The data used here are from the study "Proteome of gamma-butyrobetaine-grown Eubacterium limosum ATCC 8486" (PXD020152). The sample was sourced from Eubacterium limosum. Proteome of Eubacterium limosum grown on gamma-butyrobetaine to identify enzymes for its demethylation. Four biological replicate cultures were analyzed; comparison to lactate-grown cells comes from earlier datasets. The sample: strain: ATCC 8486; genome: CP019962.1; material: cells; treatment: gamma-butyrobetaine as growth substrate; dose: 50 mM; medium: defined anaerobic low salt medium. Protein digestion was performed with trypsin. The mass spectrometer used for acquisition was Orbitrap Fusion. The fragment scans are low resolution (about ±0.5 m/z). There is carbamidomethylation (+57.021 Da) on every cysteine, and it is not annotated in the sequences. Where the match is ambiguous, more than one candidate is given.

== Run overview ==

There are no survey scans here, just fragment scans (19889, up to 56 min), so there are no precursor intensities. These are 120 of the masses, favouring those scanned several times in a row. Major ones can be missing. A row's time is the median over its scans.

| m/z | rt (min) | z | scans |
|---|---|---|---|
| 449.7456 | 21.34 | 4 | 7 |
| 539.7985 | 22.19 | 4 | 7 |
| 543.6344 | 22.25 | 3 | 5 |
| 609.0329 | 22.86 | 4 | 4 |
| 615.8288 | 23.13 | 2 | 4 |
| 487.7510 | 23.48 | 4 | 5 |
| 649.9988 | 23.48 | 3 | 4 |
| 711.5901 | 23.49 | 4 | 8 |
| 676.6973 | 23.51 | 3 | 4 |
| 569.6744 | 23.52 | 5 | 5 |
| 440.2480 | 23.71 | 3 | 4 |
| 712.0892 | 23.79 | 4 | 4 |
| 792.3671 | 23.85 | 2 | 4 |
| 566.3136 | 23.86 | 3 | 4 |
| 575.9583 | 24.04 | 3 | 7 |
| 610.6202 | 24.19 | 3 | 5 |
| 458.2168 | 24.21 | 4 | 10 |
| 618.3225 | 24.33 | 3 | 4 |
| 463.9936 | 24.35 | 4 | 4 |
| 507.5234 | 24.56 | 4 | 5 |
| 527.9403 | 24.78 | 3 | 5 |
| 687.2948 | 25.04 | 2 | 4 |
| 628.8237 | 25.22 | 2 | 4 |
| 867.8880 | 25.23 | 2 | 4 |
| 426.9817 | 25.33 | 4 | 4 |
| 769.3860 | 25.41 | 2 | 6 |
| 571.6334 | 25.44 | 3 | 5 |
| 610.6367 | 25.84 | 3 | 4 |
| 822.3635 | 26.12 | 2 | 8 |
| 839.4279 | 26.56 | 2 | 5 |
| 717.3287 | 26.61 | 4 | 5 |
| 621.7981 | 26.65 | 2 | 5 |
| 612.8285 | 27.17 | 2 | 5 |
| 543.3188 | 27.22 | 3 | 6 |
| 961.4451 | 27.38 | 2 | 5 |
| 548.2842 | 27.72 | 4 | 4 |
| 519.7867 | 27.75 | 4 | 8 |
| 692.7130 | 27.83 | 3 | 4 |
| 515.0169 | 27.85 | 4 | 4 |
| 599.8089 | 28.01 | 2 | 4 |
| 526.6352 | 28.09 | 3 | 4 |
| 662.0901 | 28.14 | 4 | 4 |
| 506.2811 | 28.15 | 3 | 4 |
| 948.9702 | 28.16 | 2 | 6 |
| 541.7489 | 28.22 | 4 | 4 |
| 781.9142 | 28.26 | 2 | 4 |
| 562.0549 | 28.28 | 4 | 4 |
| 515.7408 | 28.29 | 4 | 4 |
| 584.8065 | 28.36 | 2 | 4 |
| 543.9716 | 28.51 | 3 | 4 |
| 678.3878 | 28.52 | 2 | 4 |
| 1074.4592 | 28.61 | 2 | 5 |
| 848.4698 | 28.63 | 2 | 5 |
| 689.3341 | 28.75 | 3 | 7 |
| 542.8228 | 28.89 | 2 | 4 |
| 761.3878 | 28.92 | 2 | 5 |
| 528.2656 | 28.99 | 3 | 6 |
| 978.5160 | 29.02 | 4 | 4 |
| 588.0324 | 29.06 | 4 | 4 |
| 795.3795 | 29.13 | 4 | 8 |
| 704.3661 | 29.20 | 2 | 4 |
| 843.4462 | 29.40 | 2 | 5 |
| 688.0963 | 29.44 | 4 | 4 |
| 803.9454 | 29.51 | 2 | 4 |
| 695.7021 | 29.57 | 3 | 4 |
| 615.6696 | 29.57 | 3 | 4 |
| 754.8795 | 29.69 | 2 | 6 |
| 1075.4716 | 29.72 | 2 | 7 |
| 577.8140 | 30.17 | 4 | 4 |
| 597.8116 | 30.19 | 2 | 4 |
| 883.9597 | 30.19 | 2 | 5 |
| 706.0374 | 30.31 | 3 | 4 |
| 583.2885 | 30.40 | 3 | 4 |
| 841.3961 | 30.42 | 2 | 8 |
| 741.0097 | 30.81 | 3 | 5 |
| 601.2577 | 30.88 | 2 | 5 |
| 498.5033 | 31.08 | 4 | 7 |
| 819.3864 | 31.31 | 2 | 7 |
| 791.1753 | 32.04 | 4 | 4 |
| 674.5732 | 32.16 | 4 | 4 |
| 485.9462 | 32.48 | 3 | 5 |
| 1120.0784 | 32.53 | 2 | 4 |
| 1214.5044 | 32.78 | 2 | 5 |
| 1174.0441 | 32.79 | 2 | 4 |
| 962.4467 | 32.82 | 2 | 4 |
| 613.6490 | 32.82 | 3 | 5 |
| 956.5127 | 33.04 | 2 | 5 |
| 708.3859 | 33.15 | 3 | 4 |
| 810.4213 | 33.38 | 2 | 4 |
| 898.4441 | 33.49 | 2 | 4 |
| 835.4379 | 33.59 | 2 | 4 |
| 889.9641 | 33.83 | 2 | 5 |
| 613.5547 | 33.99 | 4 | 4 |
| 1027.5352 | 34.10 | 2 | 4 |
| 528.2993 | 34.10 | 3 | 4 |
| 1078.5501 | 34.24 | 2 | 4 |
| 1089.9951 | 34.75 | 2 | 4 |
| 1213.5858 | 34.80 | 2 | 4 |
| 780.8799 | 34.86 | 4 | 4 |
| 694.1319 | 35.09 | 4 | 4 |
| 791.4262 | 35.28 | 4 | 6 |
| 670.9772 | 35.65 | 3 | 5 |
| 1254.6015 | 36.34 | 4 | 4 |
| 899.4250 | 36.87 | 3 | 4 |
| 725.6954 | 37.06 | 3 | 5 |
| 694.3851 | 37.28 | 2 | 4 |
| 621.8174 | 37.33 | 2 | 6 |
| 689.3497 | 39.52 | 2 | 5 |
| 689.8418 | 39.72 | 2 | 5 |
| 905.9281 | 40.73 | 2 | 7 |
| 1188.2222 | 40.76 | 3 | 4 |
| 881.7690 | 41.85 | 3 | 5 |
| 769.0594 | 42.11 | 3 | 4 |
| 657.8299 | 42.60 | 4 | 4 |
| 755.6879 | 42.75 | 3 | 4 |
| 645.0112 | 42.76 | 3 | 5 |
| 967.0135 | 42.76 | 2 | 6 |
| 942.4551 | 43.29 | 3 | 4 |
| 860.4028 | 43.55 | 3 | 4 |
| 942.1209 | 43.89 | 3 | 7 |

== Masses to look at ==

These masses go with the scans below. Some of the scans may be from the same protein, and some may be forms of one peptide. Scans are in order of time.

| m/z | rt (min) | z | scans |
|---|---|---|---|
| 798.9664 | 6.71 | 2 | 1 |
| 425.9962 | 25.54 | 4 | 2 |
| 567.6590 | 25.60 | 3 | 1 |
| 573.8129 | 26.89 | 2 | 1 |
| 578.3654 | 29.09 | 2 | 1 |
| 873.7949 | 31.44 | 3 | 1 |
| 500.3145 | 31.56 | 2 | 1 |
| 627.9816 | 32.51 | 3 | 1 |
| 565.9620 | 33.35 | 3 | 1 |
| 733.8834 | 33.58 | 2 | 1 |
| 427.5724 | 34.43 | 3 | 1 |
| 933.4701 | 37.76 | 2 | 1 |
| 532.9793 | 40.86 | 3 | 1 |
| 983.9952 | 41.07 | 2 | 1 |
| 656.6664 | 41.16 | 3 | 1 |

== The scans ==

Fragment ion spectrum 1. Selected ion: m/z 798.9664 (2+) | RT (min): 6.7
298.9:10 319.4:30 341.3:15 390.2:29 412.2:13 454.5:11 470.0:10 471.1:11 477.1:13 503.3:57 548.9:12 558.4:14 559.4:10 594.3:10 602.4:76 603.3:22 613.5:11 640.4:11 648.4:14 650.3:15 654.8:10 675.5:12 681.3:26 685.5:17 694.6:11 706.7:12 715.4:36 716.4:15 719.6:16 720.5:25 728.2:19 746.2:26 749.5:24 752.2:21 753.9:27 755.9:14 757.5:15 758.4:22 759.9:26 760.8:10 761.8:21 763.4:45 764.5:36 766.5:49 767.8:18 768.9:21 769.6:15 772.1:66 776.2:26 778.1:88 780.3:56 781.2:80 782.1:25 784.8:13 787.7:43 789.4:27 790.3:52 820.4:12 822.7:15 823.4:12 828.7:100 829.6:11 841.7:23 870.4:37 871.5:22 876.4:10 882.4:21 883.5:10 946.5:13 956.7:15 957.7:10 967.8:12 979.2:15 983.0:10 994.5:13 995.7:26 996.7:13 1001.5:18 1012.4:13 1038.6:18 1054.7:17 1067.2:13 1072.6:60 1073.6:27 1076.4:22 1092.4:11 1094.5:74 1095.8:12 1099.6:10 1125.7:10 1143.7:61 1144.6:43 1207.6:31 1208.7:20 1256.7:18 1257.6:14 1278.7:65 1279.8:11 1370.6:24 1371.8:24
Fragment assignments: 319.4 (y3), 390.2 (y4), 503.3 (y5), 602.4 (y6), 715.4 (y7), 828.7 (y8), 1072.6 (y10), 1143.7 (y11), 1256.7 (y12), 1370.6 (y13), 341.3 (b3), 454.5 (b4), 640.4 (b6), 769.6 (b7), 882.4 (b8), 995.7 (b9), 1094.5 (b10), 1207.6 (b11), 1278.7 (b12), 790.3 (prec-18(2+)), 603.3 (y6+i), 716.4 (y7+i), 829.6 (y8+i), 883.5 (b8+i), 996.7 (b9+i), 1073.6 (y10+i), 1144.6 (y11+i), 1208.7 (b11+i), 1257.6 (y12+i), 1279.8 (b12+i), 1371.8 (y13+i)
Peptide: ILNIADEIIVLAN[+0.9840]GK
Probability correct: 0.90
From: ABC transporter ATP-binding protein (B2M23_00710, A0AAC9QR59)

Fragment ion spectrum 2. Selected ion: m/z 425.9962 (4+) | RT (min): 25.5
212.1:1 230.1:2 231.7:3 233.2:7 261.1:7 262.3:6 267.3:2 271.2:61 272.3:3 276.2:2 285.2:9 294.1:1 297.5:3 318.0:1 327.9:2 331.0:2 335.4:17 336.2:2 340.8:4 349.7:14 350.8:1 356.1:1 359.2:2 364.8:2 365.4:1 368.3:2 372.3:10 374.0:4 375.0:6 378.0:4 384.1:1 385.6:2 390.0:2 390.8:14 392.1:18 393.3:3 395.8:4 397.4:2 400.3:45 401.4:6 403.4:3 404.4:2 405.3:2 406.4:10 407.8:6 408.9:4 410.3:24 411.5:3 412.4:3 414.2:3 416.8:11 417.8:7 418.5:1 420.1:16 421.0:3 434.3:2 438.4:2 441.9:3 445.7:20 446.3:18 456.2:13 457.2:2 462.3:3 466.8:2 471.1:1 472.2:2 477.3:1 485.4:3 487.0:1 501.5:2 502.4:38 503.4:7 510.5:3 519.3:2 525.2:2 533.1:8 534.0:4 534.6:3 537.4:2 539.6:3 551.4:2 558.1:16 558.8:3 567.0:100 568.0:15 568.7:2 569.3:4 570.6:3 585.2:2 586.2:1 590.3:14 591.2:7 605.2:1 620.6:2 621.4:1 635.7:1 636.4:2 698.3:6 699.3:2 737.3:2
Fragment assignments: 462.3 (y4), 533.1 (y5), 410.3 (y8(2+)), 445.7 (y9(2+)), 502.4 (y10(2+)), 335.4 (y10(3+)), 567.0 (y11(2+)), 456.2 (b4), 569.3 (b5), 285.2 (b5(2+)), 349.7 (b6(2+)), 406.4 (b7(2+)), 558.1 (y11-18(2+)), 457.2 (b4+i), 534.0 (y5+i)
Peptide: TKEPIEIAASKAPAFK
Probability correct: 0.99
From: HU family DNA-binding protein (B2M23_07500, A0AAC9W269)

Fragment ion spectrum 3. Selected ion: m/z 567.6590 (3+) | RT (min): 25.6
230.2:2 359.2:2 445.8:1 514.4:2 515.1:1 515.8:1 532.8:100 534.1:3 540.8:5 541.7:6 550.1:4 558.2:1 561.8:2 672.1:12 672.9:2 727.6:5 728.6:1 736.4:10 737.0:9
Fragment assignments: 672.1 (y13(2+)), 736.4 (y14(2+)), 230.2 (b2), 359.2 (b3), 727.6 (y14-18(2+))
Peptide: TKEPIEIAASKAPAFK
Probability correct: 0.90
From: HU family DNA-binding protein (B2M23_07500, A0AAC9W269)

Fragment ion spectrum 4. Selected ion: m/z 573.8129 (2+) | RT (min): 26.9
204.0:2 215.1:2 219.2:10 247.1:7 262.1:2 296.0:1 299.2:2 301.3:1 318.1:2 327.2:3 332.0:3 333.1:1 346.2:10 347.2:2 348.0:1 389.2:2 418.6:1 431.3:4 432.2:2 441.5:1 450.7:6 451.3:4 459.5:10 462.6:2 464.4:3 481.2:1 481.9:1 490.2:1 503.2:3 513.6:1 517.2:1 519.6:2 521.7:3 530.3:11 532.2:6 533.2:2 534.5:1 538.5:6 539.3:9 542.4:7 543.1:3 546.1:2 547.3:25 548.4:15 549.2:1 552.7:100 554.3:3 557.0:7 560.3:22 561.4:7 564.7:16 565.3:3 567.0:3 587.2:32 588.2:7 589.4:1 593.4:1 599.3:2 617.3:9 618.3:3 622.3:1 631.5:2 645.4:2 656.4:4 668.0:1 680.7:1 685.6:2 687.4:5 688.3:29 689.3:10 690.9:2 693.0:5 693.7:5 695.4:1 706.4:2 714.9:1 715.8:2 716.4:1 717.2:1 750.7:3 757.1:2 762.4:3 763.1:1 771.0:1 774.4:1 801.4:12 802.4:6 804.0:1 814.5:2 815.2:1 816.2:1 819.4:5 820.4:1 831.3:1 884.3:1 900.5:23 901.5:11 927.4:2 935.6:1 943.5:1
Fragment assignments: 530.3 (y6), 587.2 (y7), 688.3 (y8), 801.4 (y9), 900.5 (y10), 450.7 (y10(2+)), 247.1 (b2), 346.2 (b3), 459.5 (b4), 560.3 (b5), 617.3 (b6), 542.4 (b5-18), 219.2 (a2), 431.3 (a4), 532.2 (a5), 564.7 (prec-18(2+)), 561.4 (b5+i), 588.2 (y7+i), 618.3 (b6+i), 689.3 (y8+i), 802.4 (y9+i), 901.5 (y10+i)
Peptide: FVVITGPN[+0.9840]GGGK
Probability correct: 0.90
From: ABC transporter ATP-binding protein (B2M23_00710, A0AAC9QR59)

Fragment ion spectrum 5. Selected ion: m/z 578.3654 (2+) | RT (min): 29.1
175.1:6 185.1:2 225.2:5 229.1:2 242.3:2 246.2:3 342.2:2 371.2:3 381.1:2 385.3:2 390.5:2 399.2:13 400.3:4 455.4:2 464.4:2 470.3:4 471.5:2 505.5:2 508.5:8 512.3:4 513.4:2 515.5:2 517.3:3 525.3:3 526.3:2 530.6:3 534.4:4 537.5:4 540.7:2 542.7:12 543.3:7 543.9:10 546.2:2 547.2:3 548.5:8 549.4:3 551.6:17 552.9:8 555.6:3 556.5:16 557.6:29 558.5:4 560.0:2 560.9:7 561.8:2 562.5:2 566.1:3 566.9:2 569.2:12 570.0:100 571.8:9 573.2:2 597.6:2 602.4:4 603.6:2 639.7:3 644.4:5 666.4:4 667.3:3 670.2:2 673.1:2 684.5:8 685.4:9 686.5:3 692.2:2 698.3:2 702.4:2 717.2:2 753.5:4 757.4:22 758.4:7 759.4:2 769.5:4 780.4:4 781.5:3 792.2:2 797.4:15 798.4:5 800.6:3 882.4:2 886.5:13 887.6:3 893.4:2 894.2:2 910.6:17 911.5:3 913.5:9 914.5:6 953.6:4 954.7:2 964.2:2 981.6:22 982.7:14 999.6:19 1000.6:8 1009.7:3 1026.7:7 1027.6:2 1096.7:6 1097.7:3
Fragment assignments: 175.1 (y1), 246.2 (y2), 644.4 (y6), 757.4 (y7), 886.5 (y8), 999.6 (y9), 399.2 (b3), 512.3 (b4), 684.5 (b6), 797.4 (b7), 910.6 (b8), 981.6 (b9), 229.1 (y2-17), 666.4 (b6-18), 780.4 (b7-17), 371.2 (a3), 769.5 (a7), 953.6 (a9), 569.2 (prec-18(2+)), 400.3 (b3+i), 758.4 (y7+i), 798.4 (b7+i), 887.6 (y8+i), 911.5 (b8+i), 982.7 (b9+i), 1000.6 (y9+i)
Peptide: RIEIATILAR
Probability correct: 0.99
From: ABC transporter ATP-binding protein (B2M23_00710, A0AAC9QR59)

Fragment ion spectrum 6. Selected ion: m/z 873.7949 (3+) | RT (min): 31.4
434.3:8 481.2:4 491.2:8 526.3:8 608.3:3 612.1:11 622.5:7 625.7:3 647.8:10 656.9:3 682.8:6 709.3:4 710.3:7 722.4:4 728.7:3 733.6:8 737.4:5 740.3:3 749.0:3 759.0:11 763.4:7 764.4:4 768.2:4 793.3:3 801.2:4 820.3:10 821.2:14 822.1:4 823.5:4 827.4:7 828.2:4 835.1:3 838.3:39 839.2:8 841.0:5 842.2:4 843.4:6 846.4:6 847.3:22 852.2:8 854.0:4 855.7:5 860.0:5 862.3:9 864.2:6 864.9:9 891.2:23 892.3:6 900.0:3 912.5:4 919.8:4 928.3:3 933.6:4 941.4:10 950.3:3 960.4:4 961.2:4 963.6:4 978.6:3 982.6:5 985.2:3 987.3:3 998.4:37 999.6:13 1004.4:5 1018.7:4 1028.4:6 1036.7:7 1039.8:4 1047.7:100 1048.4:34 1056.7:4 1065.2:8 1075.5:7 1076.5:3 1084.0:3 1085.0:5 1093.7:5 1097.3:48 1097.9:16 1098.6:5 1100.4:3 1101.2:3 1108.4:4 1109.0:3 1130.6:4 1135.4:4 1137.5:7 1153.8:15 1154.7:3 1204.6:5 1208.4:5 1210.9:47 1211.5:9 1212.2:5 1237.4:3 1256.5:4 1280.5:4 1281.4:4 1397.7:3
Fragment assignments: 612.1 (y11(2+)), 647.8 (y12(2+)), 847.3 (y16(2+)), 891.2 (y17(2+)), 998.4 (y19(2+)), 1047.7 (y20(2+)), 1097.3 (y21(2+)), 1153.8 (y22(2+)), 1210.9 (y23(2+)), 526.3 (b5), 740.3 (b7), 1397.7 (b14), 862.3 (b17(2+))
Peptide: AQNLVVDVSEVTAAPEVPEEAARPK
Probability correct: 0.99
From: DNA mismatch repair protein MutL (mutL, A0AAC9QY36)

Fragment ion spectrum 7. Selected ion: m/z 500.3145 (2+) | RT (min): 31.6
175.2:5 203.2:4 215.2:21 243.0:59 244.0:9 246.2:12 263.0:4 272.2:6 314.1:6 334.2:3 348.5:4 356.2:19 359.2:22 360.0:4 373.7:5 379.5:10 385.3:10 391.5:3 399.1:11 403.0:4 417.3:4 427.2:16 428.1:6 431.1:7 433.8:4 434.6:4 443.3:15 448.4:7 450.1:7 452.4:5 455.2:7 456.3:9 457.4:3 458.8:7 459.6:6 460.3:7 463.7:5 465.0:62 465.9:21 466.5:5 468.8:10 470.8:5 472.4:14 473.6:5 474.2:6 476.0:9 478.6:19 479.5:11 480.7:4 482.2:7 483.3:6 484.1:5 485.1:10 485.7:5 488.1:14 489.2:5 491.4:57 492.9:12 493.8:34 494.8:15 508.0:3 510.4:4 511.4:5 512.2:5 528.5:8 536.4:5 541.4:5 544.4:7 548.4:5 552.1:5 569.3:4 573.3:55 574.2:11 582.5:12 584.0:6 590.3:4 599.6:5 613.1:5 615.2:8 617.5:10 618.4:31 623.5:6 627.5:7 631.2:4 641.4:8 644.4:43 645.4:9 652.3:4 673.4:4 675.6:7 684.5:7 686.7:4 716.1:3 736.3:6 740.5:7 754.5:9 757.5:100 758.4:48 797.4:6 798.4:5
Against scan 5, the neutral mass is about 156.10 Da lighter. Shared peaks include scan 5's y1, y2, y6 and y7. Shifted by that mass: that scan's b3 to 243.0 (b2 here), b4 to 356.2 (b3 here), b7 to 641.4 (b6 here), b8 to 754.5 (b7 here).
Fragment assignments: 175.2 (y1), 246.2 (y2), 359.2 (y3), 472.4 (y4), 573.3 (y5), 644.4 (y6), 757.5 (y7), 379.5 (y7(2+)), 243.0 (b2), 356.2 (b3), 427.2 (b4), 641.4 (b6), 754.5 (b7), 455.2 (y4-17), 740.5 (y7-17), 510.4 (b5-18), 215.2 (a2), 491.4 (prec-18(2+)), 428.1 (b4+i), 574.2 (y5+i), 645.4 (y6+i), 758.4 (y7+i)
Peptide: IEIATILAR
Probability correct: 0.99
From: ABC transporter ATP-binding protein (B2M23_00710, A0AAC9QR59)

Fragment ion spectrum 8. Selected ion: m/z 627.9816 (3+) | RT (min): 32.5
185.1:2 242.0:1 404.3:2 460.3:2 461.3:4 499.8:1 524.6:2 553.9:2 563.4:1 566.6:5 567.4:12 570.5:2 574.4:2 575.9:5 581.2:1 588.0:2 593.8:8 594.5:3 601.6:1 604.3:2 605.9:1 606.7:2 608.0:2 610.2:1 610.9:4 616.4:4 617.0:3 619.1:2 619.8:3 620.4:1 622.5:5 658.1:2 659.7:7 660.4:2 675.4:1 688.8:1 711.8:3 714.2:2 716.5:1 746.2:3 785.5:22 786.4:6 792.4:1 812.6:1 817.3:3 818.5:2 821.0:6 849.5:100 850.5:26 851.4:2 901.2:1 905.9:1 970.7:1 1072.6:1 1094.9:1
Fragment assignments: 711.8 (y13(2+)), 785.5 (y14(2+)), 821.0 (y15(2+)), 849.5 (y16(2+)), 460.3 (b5)
Peptide: ALGAFM[+15.9949]DTVVDALKDGDK
Probability correct: 0.90
From: HU family DNA-binding protein (B2M23_07500, A0AAC9W269)

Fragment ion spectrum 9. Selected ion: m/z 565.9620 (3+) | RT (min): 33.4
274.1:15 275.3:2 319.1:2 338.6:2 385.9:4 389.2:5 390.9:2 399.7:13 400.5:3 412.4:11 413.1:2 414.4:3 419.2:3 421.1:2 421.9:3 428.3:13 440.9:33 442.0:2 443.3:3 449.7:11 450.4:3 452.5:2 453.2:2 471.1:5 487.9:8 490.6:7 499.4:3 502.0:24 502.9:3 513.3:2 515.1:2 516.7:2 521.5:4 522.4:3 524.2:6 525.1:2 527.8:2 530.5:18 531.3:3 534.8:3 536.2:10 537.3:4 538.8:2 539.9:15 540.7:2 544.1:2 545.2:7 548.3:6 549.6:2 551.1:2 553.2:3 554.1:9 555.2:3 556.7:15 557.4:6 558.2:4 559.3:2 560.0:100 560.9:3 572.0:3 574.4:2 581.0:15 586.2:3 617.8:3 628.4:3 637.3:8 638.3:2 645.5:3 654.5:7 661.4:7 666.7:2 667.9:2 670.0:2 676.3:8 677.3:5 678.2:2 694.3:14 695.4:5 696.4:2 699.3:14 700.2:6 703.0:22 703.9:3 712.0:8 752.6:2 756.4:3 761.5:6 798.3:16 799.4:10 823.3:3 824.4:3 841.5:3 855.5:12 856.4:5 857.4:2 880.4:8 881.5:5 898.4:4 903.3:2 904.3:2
Fragment assignments: 274.1 (y2), 389.2 (y3), 536.2 (y4), 637.3 (y5), 694.3 (y6), 898.4 (y8), 449.7 (y8(2+)), 586.2 (b6), 699.3 (b7), 798.3 (b8), 399.7 (b8(2+)), 855.5 (b9), 428.3 (b9(2+)), 502.0 (b10(2+)), 530.5 (b11(2+)), 581.0 (b12(2+)), 712.0 (b14(2+)), 676.3 (y6-18), 823.3 (y7-18), 880.4 (y8-18), 440.9 (y8-18(2+)), 703.0 (b14-18(2+)), 560.0 (prec-18(3+)), 537.3 (y4+i), 638.3 (y5+i), 695.4 (y6+i), 700.2 (b7+i), 799.4 (b8+i), 856.4 (b9+i), 881.5 (y8-18+i)
Peptide: DGDKVALVGFGTFDVR
Probability correct: 0.99
From: HU family DNA-binding protein (B2M23_07500, A0AAC9W269)

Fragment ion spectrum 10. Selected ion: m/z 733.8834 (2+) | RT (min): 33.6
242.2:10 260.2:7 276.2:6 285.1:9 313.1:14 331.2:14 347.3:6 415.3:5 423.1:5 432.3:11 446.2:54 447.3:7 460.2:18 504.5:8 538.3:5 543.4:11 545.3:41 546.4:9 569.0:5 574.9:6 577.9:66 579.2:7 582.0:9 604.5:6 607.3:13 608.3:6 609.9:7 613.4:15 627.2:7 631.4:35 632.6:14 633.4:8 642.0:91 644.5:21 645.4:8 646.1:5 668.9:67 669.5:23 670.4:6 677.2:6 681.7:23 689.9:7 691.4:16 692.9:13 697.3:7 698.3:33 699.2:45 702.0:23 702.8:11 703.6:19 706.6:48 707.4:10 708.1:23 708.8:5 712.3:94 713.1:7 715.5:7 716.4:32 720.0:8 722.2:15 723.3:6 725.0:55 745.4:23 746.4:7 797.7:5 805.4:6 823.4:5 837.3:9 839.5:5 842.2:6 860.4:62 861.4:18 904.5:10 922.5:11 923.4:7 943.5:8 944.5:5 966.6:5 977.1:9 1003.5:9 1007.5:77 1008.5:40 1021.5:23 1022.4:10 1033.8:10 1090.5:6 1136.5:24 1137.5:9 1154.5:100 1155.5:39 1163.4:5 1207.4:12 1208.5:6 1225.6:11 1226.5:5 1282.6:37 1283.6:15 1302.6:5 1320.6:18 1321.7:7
Relative to scan 8, the neutral mass is about 415.17 Da lighter. Recurring here: that scan's b5. Shifted by that mass, divided by the ion's charge: scan 8's y13(2+) to 504.5 (y9(2+) here), y14(2+) to 577.9 (y10(2+) here), y15(2+) to 613.4 (y11(2+) here), y16(2+) to 642.0 (y12(2+) here).
Fragment assignments: 260.2 (y2), 331.2 (y3), 446.2 (y4), 545.3 (y5), 644.5 (y6), 745.4 (y7), 860.4 (y8), 1007.5 (y9), 504.5 (y9(2+)), 1154.5 (y10), 577.9 (y10(2+)), 1225.6 (y11), 613.4 (y11(2+)), 1282.6 (y12), 642.0 (y12(2+)), 698.3 (y13(2+)), 313.1 (b4), 460.2 (b5), 607.3 (b6), 722.2 (b7), 823.4 (b8), 922.5 (b9), 1021.5 (b10), 1136.5 (b11), 1207.4 (b12), 1320.6 (b13), 627.2 (y6-17), 805.4 (b8-18), 904.5 (b9-18), 1003.5 (b10-18), 1302.6 (b13-18), 285.1 (a4), 432.3 (a5), 579.2 (a6), 242.2 (b3 or y2-18), 725.0 (prec-18(2+)), 447.3 (y4+i), 546.4 (y5+i), 608.3 (b6+i), 645.4 (y6+i), 723.3 (b7+i), 746.4 (y7+i), 861.4 (y8+i), 923.4 (b9+i), 1008.5 (y9+i), 1022.4 (b10+i), 1155.5 (y10+i), 1226.5 (y11+i), 1283.6 (y12+i), 1321.7 (b13+i)
Peptide: ALGAFM[+15.9949]DTVVDALK
Probability correct: 0.99
From: HU family DNA-binding protein (B2M23_07500, A0AAC9W269)

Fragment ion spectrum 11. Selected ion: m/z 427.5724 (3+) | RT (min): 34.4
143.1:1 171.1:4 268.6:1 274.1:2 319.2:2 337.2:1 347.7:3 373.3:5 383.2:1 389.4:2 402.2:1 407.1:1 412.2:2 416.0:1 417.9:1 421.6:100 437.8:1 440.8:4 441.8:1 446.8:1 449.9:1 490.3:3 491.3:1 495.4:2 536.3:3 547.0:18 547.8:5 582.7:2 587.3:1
Against scan 9, this peptide measures about 415.17 Da lighter. Recurring here: scan 9's y4. Moved by the same mass, divided by the ion's charge: scan 9's b6 to 171.1 (b2 here), b12(2+) to 373.3 (b8(2+) here).
Fragment assignments: 536.3 (y4), 347.7 (y6(2+)), 171.1 (b2), 373.3 (b8(2+)), 440.8 (y8-18(2+)), 490.3 (y9-18(2+)), 547.0 (y10-18(2+))
Peptide: VALVGFGTFDVR
Probability correct: 0.99
From: HU family DNA-binding protein (B2M23_07500, A0AAC9W269)

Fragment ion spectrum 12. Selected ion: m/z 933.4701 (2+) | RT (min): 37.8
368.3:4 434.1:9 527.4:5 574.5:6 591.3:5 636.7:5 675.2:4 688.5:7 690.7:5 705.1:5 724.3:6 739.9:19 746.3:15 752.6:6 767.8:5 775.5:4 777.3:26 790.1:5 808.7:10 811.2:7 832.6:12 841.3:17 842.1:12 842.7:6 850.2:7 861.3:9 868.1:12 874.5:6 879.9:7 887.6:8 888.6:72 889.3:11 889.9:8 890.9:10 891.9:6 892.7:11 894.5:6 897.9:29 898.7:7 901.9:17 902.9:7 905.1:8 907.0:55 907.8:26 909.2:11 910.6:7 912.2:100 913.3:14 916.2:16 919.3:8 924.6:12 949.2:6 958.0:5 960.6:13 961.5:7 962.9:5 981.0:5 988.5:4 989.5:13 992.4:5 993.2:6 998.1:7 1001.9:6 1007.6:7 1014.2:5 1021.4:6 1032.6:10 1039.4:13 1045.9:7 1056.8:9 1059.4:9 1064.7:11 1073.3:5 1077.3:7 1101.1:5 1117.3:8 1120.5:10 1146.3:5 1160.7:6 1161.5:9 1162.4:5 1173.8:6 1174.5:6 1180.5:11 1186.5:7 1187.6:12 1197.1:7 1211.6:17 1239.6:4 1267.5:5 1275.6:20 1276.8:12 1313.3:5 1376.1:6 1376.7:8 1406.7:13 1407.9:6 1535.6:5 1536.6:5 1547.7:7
Compared with scan 10, the neutral mass is about 399.17 Da heavier. Moved by the same mass, divided by the ion's charge: scan 10's y9 to 1406.7 (y13 here), y10(2+) to 777.3 (y14(2+) here), y12(2+) to 841.3 (y16(2+) here), y13(2+) to 897.9 (y17(2+) here).
Fragment assignments: 434.1 (y4), 675.2 (y6), 746.3 (y7), 861.3 (y8), 960.6 (y9), 1059.4 (y10), 1160.7 (y11), 1275.6 (y12), 1406.7 (y13), 777.3 (y14(2+)), 841.3 (y16(2+)), 897.9 (y17(2+)), 591.3 (b6), 1120.5 (b11), 1547.7 (b15), 832.6 (y16-18(2+)), 888.6 (b9-18), 924.6 (prec-18(2+)), 961.5 (y9+i), 1407.9 (y13+i)
Peptide: ALGAFMDTVVDALKDGDK
Probability correct: 0.99
From: HU family DNA-binding protein (B2M23_07500, A0AAC9W269)

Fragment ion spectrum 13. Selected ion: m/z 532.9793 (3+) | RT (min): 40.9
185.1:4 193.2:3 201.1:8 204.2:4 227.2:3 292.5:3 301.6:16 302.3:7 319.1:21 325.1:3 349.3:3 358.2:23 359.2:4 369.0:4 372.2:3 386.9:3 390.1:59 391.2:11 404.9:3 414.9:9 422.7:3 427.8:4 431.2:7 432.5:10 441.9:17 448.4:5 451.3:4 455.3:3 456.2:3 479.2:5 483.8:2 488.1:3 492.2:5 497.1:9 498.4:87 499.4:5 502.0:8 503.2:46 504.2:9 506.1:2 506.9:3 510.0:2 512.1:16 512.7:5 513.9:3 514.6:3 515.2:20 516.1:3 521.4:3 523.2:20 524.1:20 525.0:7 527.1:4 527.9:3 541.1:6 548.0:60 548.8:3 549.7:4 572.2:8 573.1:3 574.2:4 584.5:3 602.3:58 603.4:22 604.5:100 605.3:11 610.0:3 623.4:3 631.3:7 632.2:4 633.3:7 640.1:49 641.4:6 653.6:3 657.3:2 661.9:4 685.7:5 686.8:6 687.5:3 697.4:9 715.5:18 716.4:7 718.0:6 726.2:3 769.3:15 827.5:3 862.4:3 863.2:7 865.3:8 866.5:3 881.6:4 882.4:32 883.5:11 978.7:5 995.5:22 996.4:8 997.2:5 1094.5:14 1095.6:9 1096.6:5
The same neutral mass as scan 1, at another charge, but 34 min later. Recurring here: scan 1's b8, b9, b10, y3, y4, y5, y6 and y7.
Fragment assignments: 319.1 (y3), 390.1 (y4), 503.2 (y5), 602.3 (y6), 301.6 (y6(2+)), 715.5 (y7), 358.2 (y7(2+)), 414.9 (y8(2+)), 479.2 (y9(2+)), 572.2 (y11(2+)), 227.2 (b2), 769.3 (b7), 882.4 (b8), 441.9 (b8(2+)), 995.5 (b9), 498.4 (b9(2+)), 1094.5 (b10), 548.0 (b10(2+)), 604.5 (b11(2+)), 640.1 (b12(2+)), 697.4 (b13(2+)), 391.2 (y4+i), 504.2 (y5+i), 603.4 (y6+i), 716.4 (y7+i), 883.5 (b8+i), 996.4 (b9+i), 1095.6 (b10+i)
Peptide: ILNIADEIIVLAN[+0.9840]GK
Probability correct: 0.98
From: ABC transporter ATP-binding protein (B2M23_00710, A0AAC9QR59)

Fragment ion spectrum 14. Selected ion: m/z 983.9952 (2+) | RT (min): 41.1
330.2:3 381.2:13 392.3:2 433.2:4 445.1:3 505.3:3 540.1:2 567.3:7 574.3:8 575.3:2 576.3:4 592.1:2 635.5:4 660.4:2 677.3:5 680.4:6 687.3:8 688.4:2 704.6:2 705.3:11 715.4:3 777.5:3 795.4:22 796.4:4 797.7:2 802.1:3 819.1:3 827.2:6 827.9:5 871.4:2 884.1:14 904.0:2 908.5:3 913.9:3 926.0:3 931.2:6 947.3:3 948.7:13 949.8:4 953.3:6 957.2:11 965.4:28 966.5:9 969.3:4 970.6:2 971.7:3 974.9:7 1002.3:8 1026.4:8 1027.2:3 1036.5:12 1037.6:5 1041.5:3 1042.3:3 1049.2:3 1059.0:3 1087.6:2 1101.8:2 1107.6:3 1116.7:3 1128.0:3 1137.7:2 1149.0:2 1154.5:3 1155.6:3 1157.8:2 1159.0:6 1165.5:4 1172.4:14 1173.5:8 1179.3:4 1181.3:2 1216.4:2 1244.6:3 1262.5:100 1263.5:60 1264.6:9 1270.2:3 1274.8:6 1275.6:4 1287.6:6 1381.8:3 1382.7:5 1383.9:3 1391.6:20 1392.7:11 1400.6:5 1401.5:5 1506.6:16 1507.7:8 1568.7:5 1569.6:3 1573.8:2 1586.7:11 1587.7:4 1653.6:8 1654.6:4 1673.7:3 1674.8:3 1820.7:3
Fragment assignments: 381.2 (y3), 567.3 (y4), 680.4 (y5), 795.4 (y6), 908.5 (y7), 965.4 (y8), 1036.5 (y9), 1165.5 (y10), 1262.5 (y11), 1391.6 (y12), 1506.6 (y13), 1653.6 (y14), 884.1 (y15(2+)), 576.3 (b5), 705.3 (b6), 1002.3 (b9), 1172.4 (b11), 1287.6 (b12), 1400.6 (b13), 1586.7 (b14), 1673.7 (b15), 1820.7 (b16), 947.3 (y8-18), 574.3 (y10-18(2+)), 1244.6 (y11-18), 687.3 (b6-18), 1041.5 (b10-18), 1154.5 (b11-18), 1382.7 (b13-18), 1568.7 (b14-18), 433.2 (a4), 677.3 (a6), 688.4 (b6-18+i), 796.4 (y6+i), 966.5 (y8+i), 1037.6 (y9+i), 1155.6 (b11-18+i), 1173.5 (b11+i), 1263.5 (y11+i), 1383.9 (b13-18+i), 1392.7 (y12+i), 1401.5 (b13+i), 1507.7 (y13+i), 1569.6 (b14-18+i), 1587.7 (b14+i), 1654.6 (y14+i), 1674.8 (b15+i)
Peptide: LSIFDEPEAGIDLWSFK
Probability correct: 0.99
From: ABC transporter ATP-binding protein (B2M23_00710, A0AAC9QR59)

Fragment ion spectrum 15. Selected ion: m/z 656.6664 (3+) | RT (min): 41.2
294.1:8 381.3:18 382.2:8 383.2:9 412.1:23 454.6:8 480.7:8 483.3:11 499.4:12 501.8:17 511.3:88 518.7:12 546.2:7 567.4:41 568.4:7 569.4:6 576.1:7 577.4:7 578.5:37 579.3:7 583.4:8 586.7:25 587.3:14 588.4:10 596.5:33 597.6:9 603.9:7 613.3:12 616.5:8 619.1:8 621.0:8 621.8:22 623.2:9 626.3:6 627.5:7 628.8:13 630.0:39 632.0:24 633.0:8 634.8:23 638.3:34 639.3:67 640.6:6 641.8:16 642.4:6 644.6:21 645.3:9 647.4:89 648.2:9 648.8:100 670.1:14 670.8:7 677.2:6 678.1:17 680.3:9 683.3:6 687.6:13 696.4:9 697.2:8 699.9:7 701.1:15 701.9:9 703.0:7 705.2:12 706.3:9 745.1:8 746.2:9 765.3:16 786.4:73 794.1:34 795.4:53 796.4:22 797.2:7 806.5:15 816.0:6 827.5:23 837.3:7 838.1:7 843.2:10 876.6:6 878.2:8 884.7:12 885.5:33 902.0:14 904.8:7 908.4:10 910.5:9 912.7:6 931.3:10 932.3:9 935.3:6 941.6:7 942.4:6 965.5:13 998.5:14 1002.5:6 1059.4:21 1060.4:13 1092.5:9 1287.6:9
Fragment assignments: 294.1 (y2), 381.3 (y3), 567.4 (y4), 680.3 (y5), 795.4 (y6), 908.4 (y7), 965.5 (y8), 483.3 (y8(2+)), 518.7 (y9(2+)), 583.4 (y10(2+)), 632.0 (y11(2+)), 696.4 (y12(2+)), 827.5 (y14(2+)), 576.1 (b5), 705.2 (b6), 931.3 (b8), 1002.5 (b9), 501.8 (b9(2+)), 1059.4 (b10), 586.7 (b11(2+)), 1287.6 (b12), 644.6 (b12(2+)), 701.1 (b13(2+)), 794.1 (b14(2+)), 568.4 (y4+i), 796.4 (y6+i), 1060.4 (b10+i)
Peptide: LSIFDEPEAGIDLWSFK with an M+1 precursor
Probability correct: 0.99
From: ABC transporter ATP-binding protein (B2M23_00710, A0AAC9QR59)

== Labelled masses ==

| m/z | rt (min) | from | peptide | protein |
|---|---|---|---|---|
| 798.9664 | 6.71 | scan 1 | ILNIADEIIVLAN[+0.9840]GK | ABC transporter ATP-binding protein (A0AAC9QR59) |
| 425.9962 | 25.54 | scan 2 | TKEPIEIAASKAPAFK | HU family DNA-binding protein (A0AAC9W269) |
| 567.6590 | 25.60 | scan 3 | TKEPIEIAASKAPAFK | HU family DNA-binding protein (A0AAC9W269) |
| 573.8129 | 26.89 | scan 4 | FVVITGPN[+0.9840]GGGK | ABC transporter ATP-binding protein (A0AAC9QR59) |
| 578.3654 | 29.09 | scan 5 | RIEIATILAR | ABC transporter ATP-binding protein (A0AAC9QR59) |
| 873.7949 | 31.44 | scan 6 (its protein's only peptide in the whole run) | AQNLVVDVSEVTAAPEVPEEAARPK | mutL (rests on one peptide) |
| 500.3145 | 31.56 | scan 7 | IEIATILAR | ABC transporter ATP-binding protein (A0AAC9QR59) |
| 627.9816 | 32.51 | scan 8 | ALGAFM[+15.9949]DTVVDALKDGDK | HU family DNA-binding protein (A0AAC9W269) |
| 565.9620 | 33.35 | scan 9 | DGDKVALVGFGTFDVR | HU family DNA-binding protein (A0AAC9W269) |
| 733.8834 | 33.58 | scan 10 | ALGAFM[+15.9949]DTVVDALK | HU family DNA-binding protein (A0AAC9W269) |
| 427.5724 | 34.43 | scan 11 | VALVGFGTFDVR | HU family DNA-binding protein (A0AAC9W269) |
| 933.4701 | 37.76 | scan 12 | ALGAFMDTVVDALKDGDK | HU family DNA-binding protein (A0AAC9W269) |
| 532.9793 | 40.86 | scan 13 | ILNIADEIIVLAN[+0.9840]GK | ABC transporter ATP-binding protein (A0AAC9QR59) |
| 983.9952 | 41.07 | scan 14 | LSIFDEPEAGIDLWSFK | ABC transporter ATP-binding protein (A0AAC9QR59) |
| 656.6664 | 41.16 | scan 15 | LSIFDEPEAGIDLWSFK with an M+1 precursor | ABC transporter ATP-binding protein (A0AAC9QR59) |

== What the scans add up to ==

- Scans 1, 4, 5, 7, 13, 14 and 15: 5 peptides of ABC transporter ATP-binding protein (B2M23_00710, A0AAC9QR59). These scans cover residues 31-42, 142-151, 155-171 and 197-211 of its 240 residues.
- Scans 2, 3, 8, 9, 10, 11 and 12: 5 peptides of HU family DNA-binding protein (B2M23_07500, A0AAC9W269). These scans cover residues 24-53 and 65-80 of its 91 residues.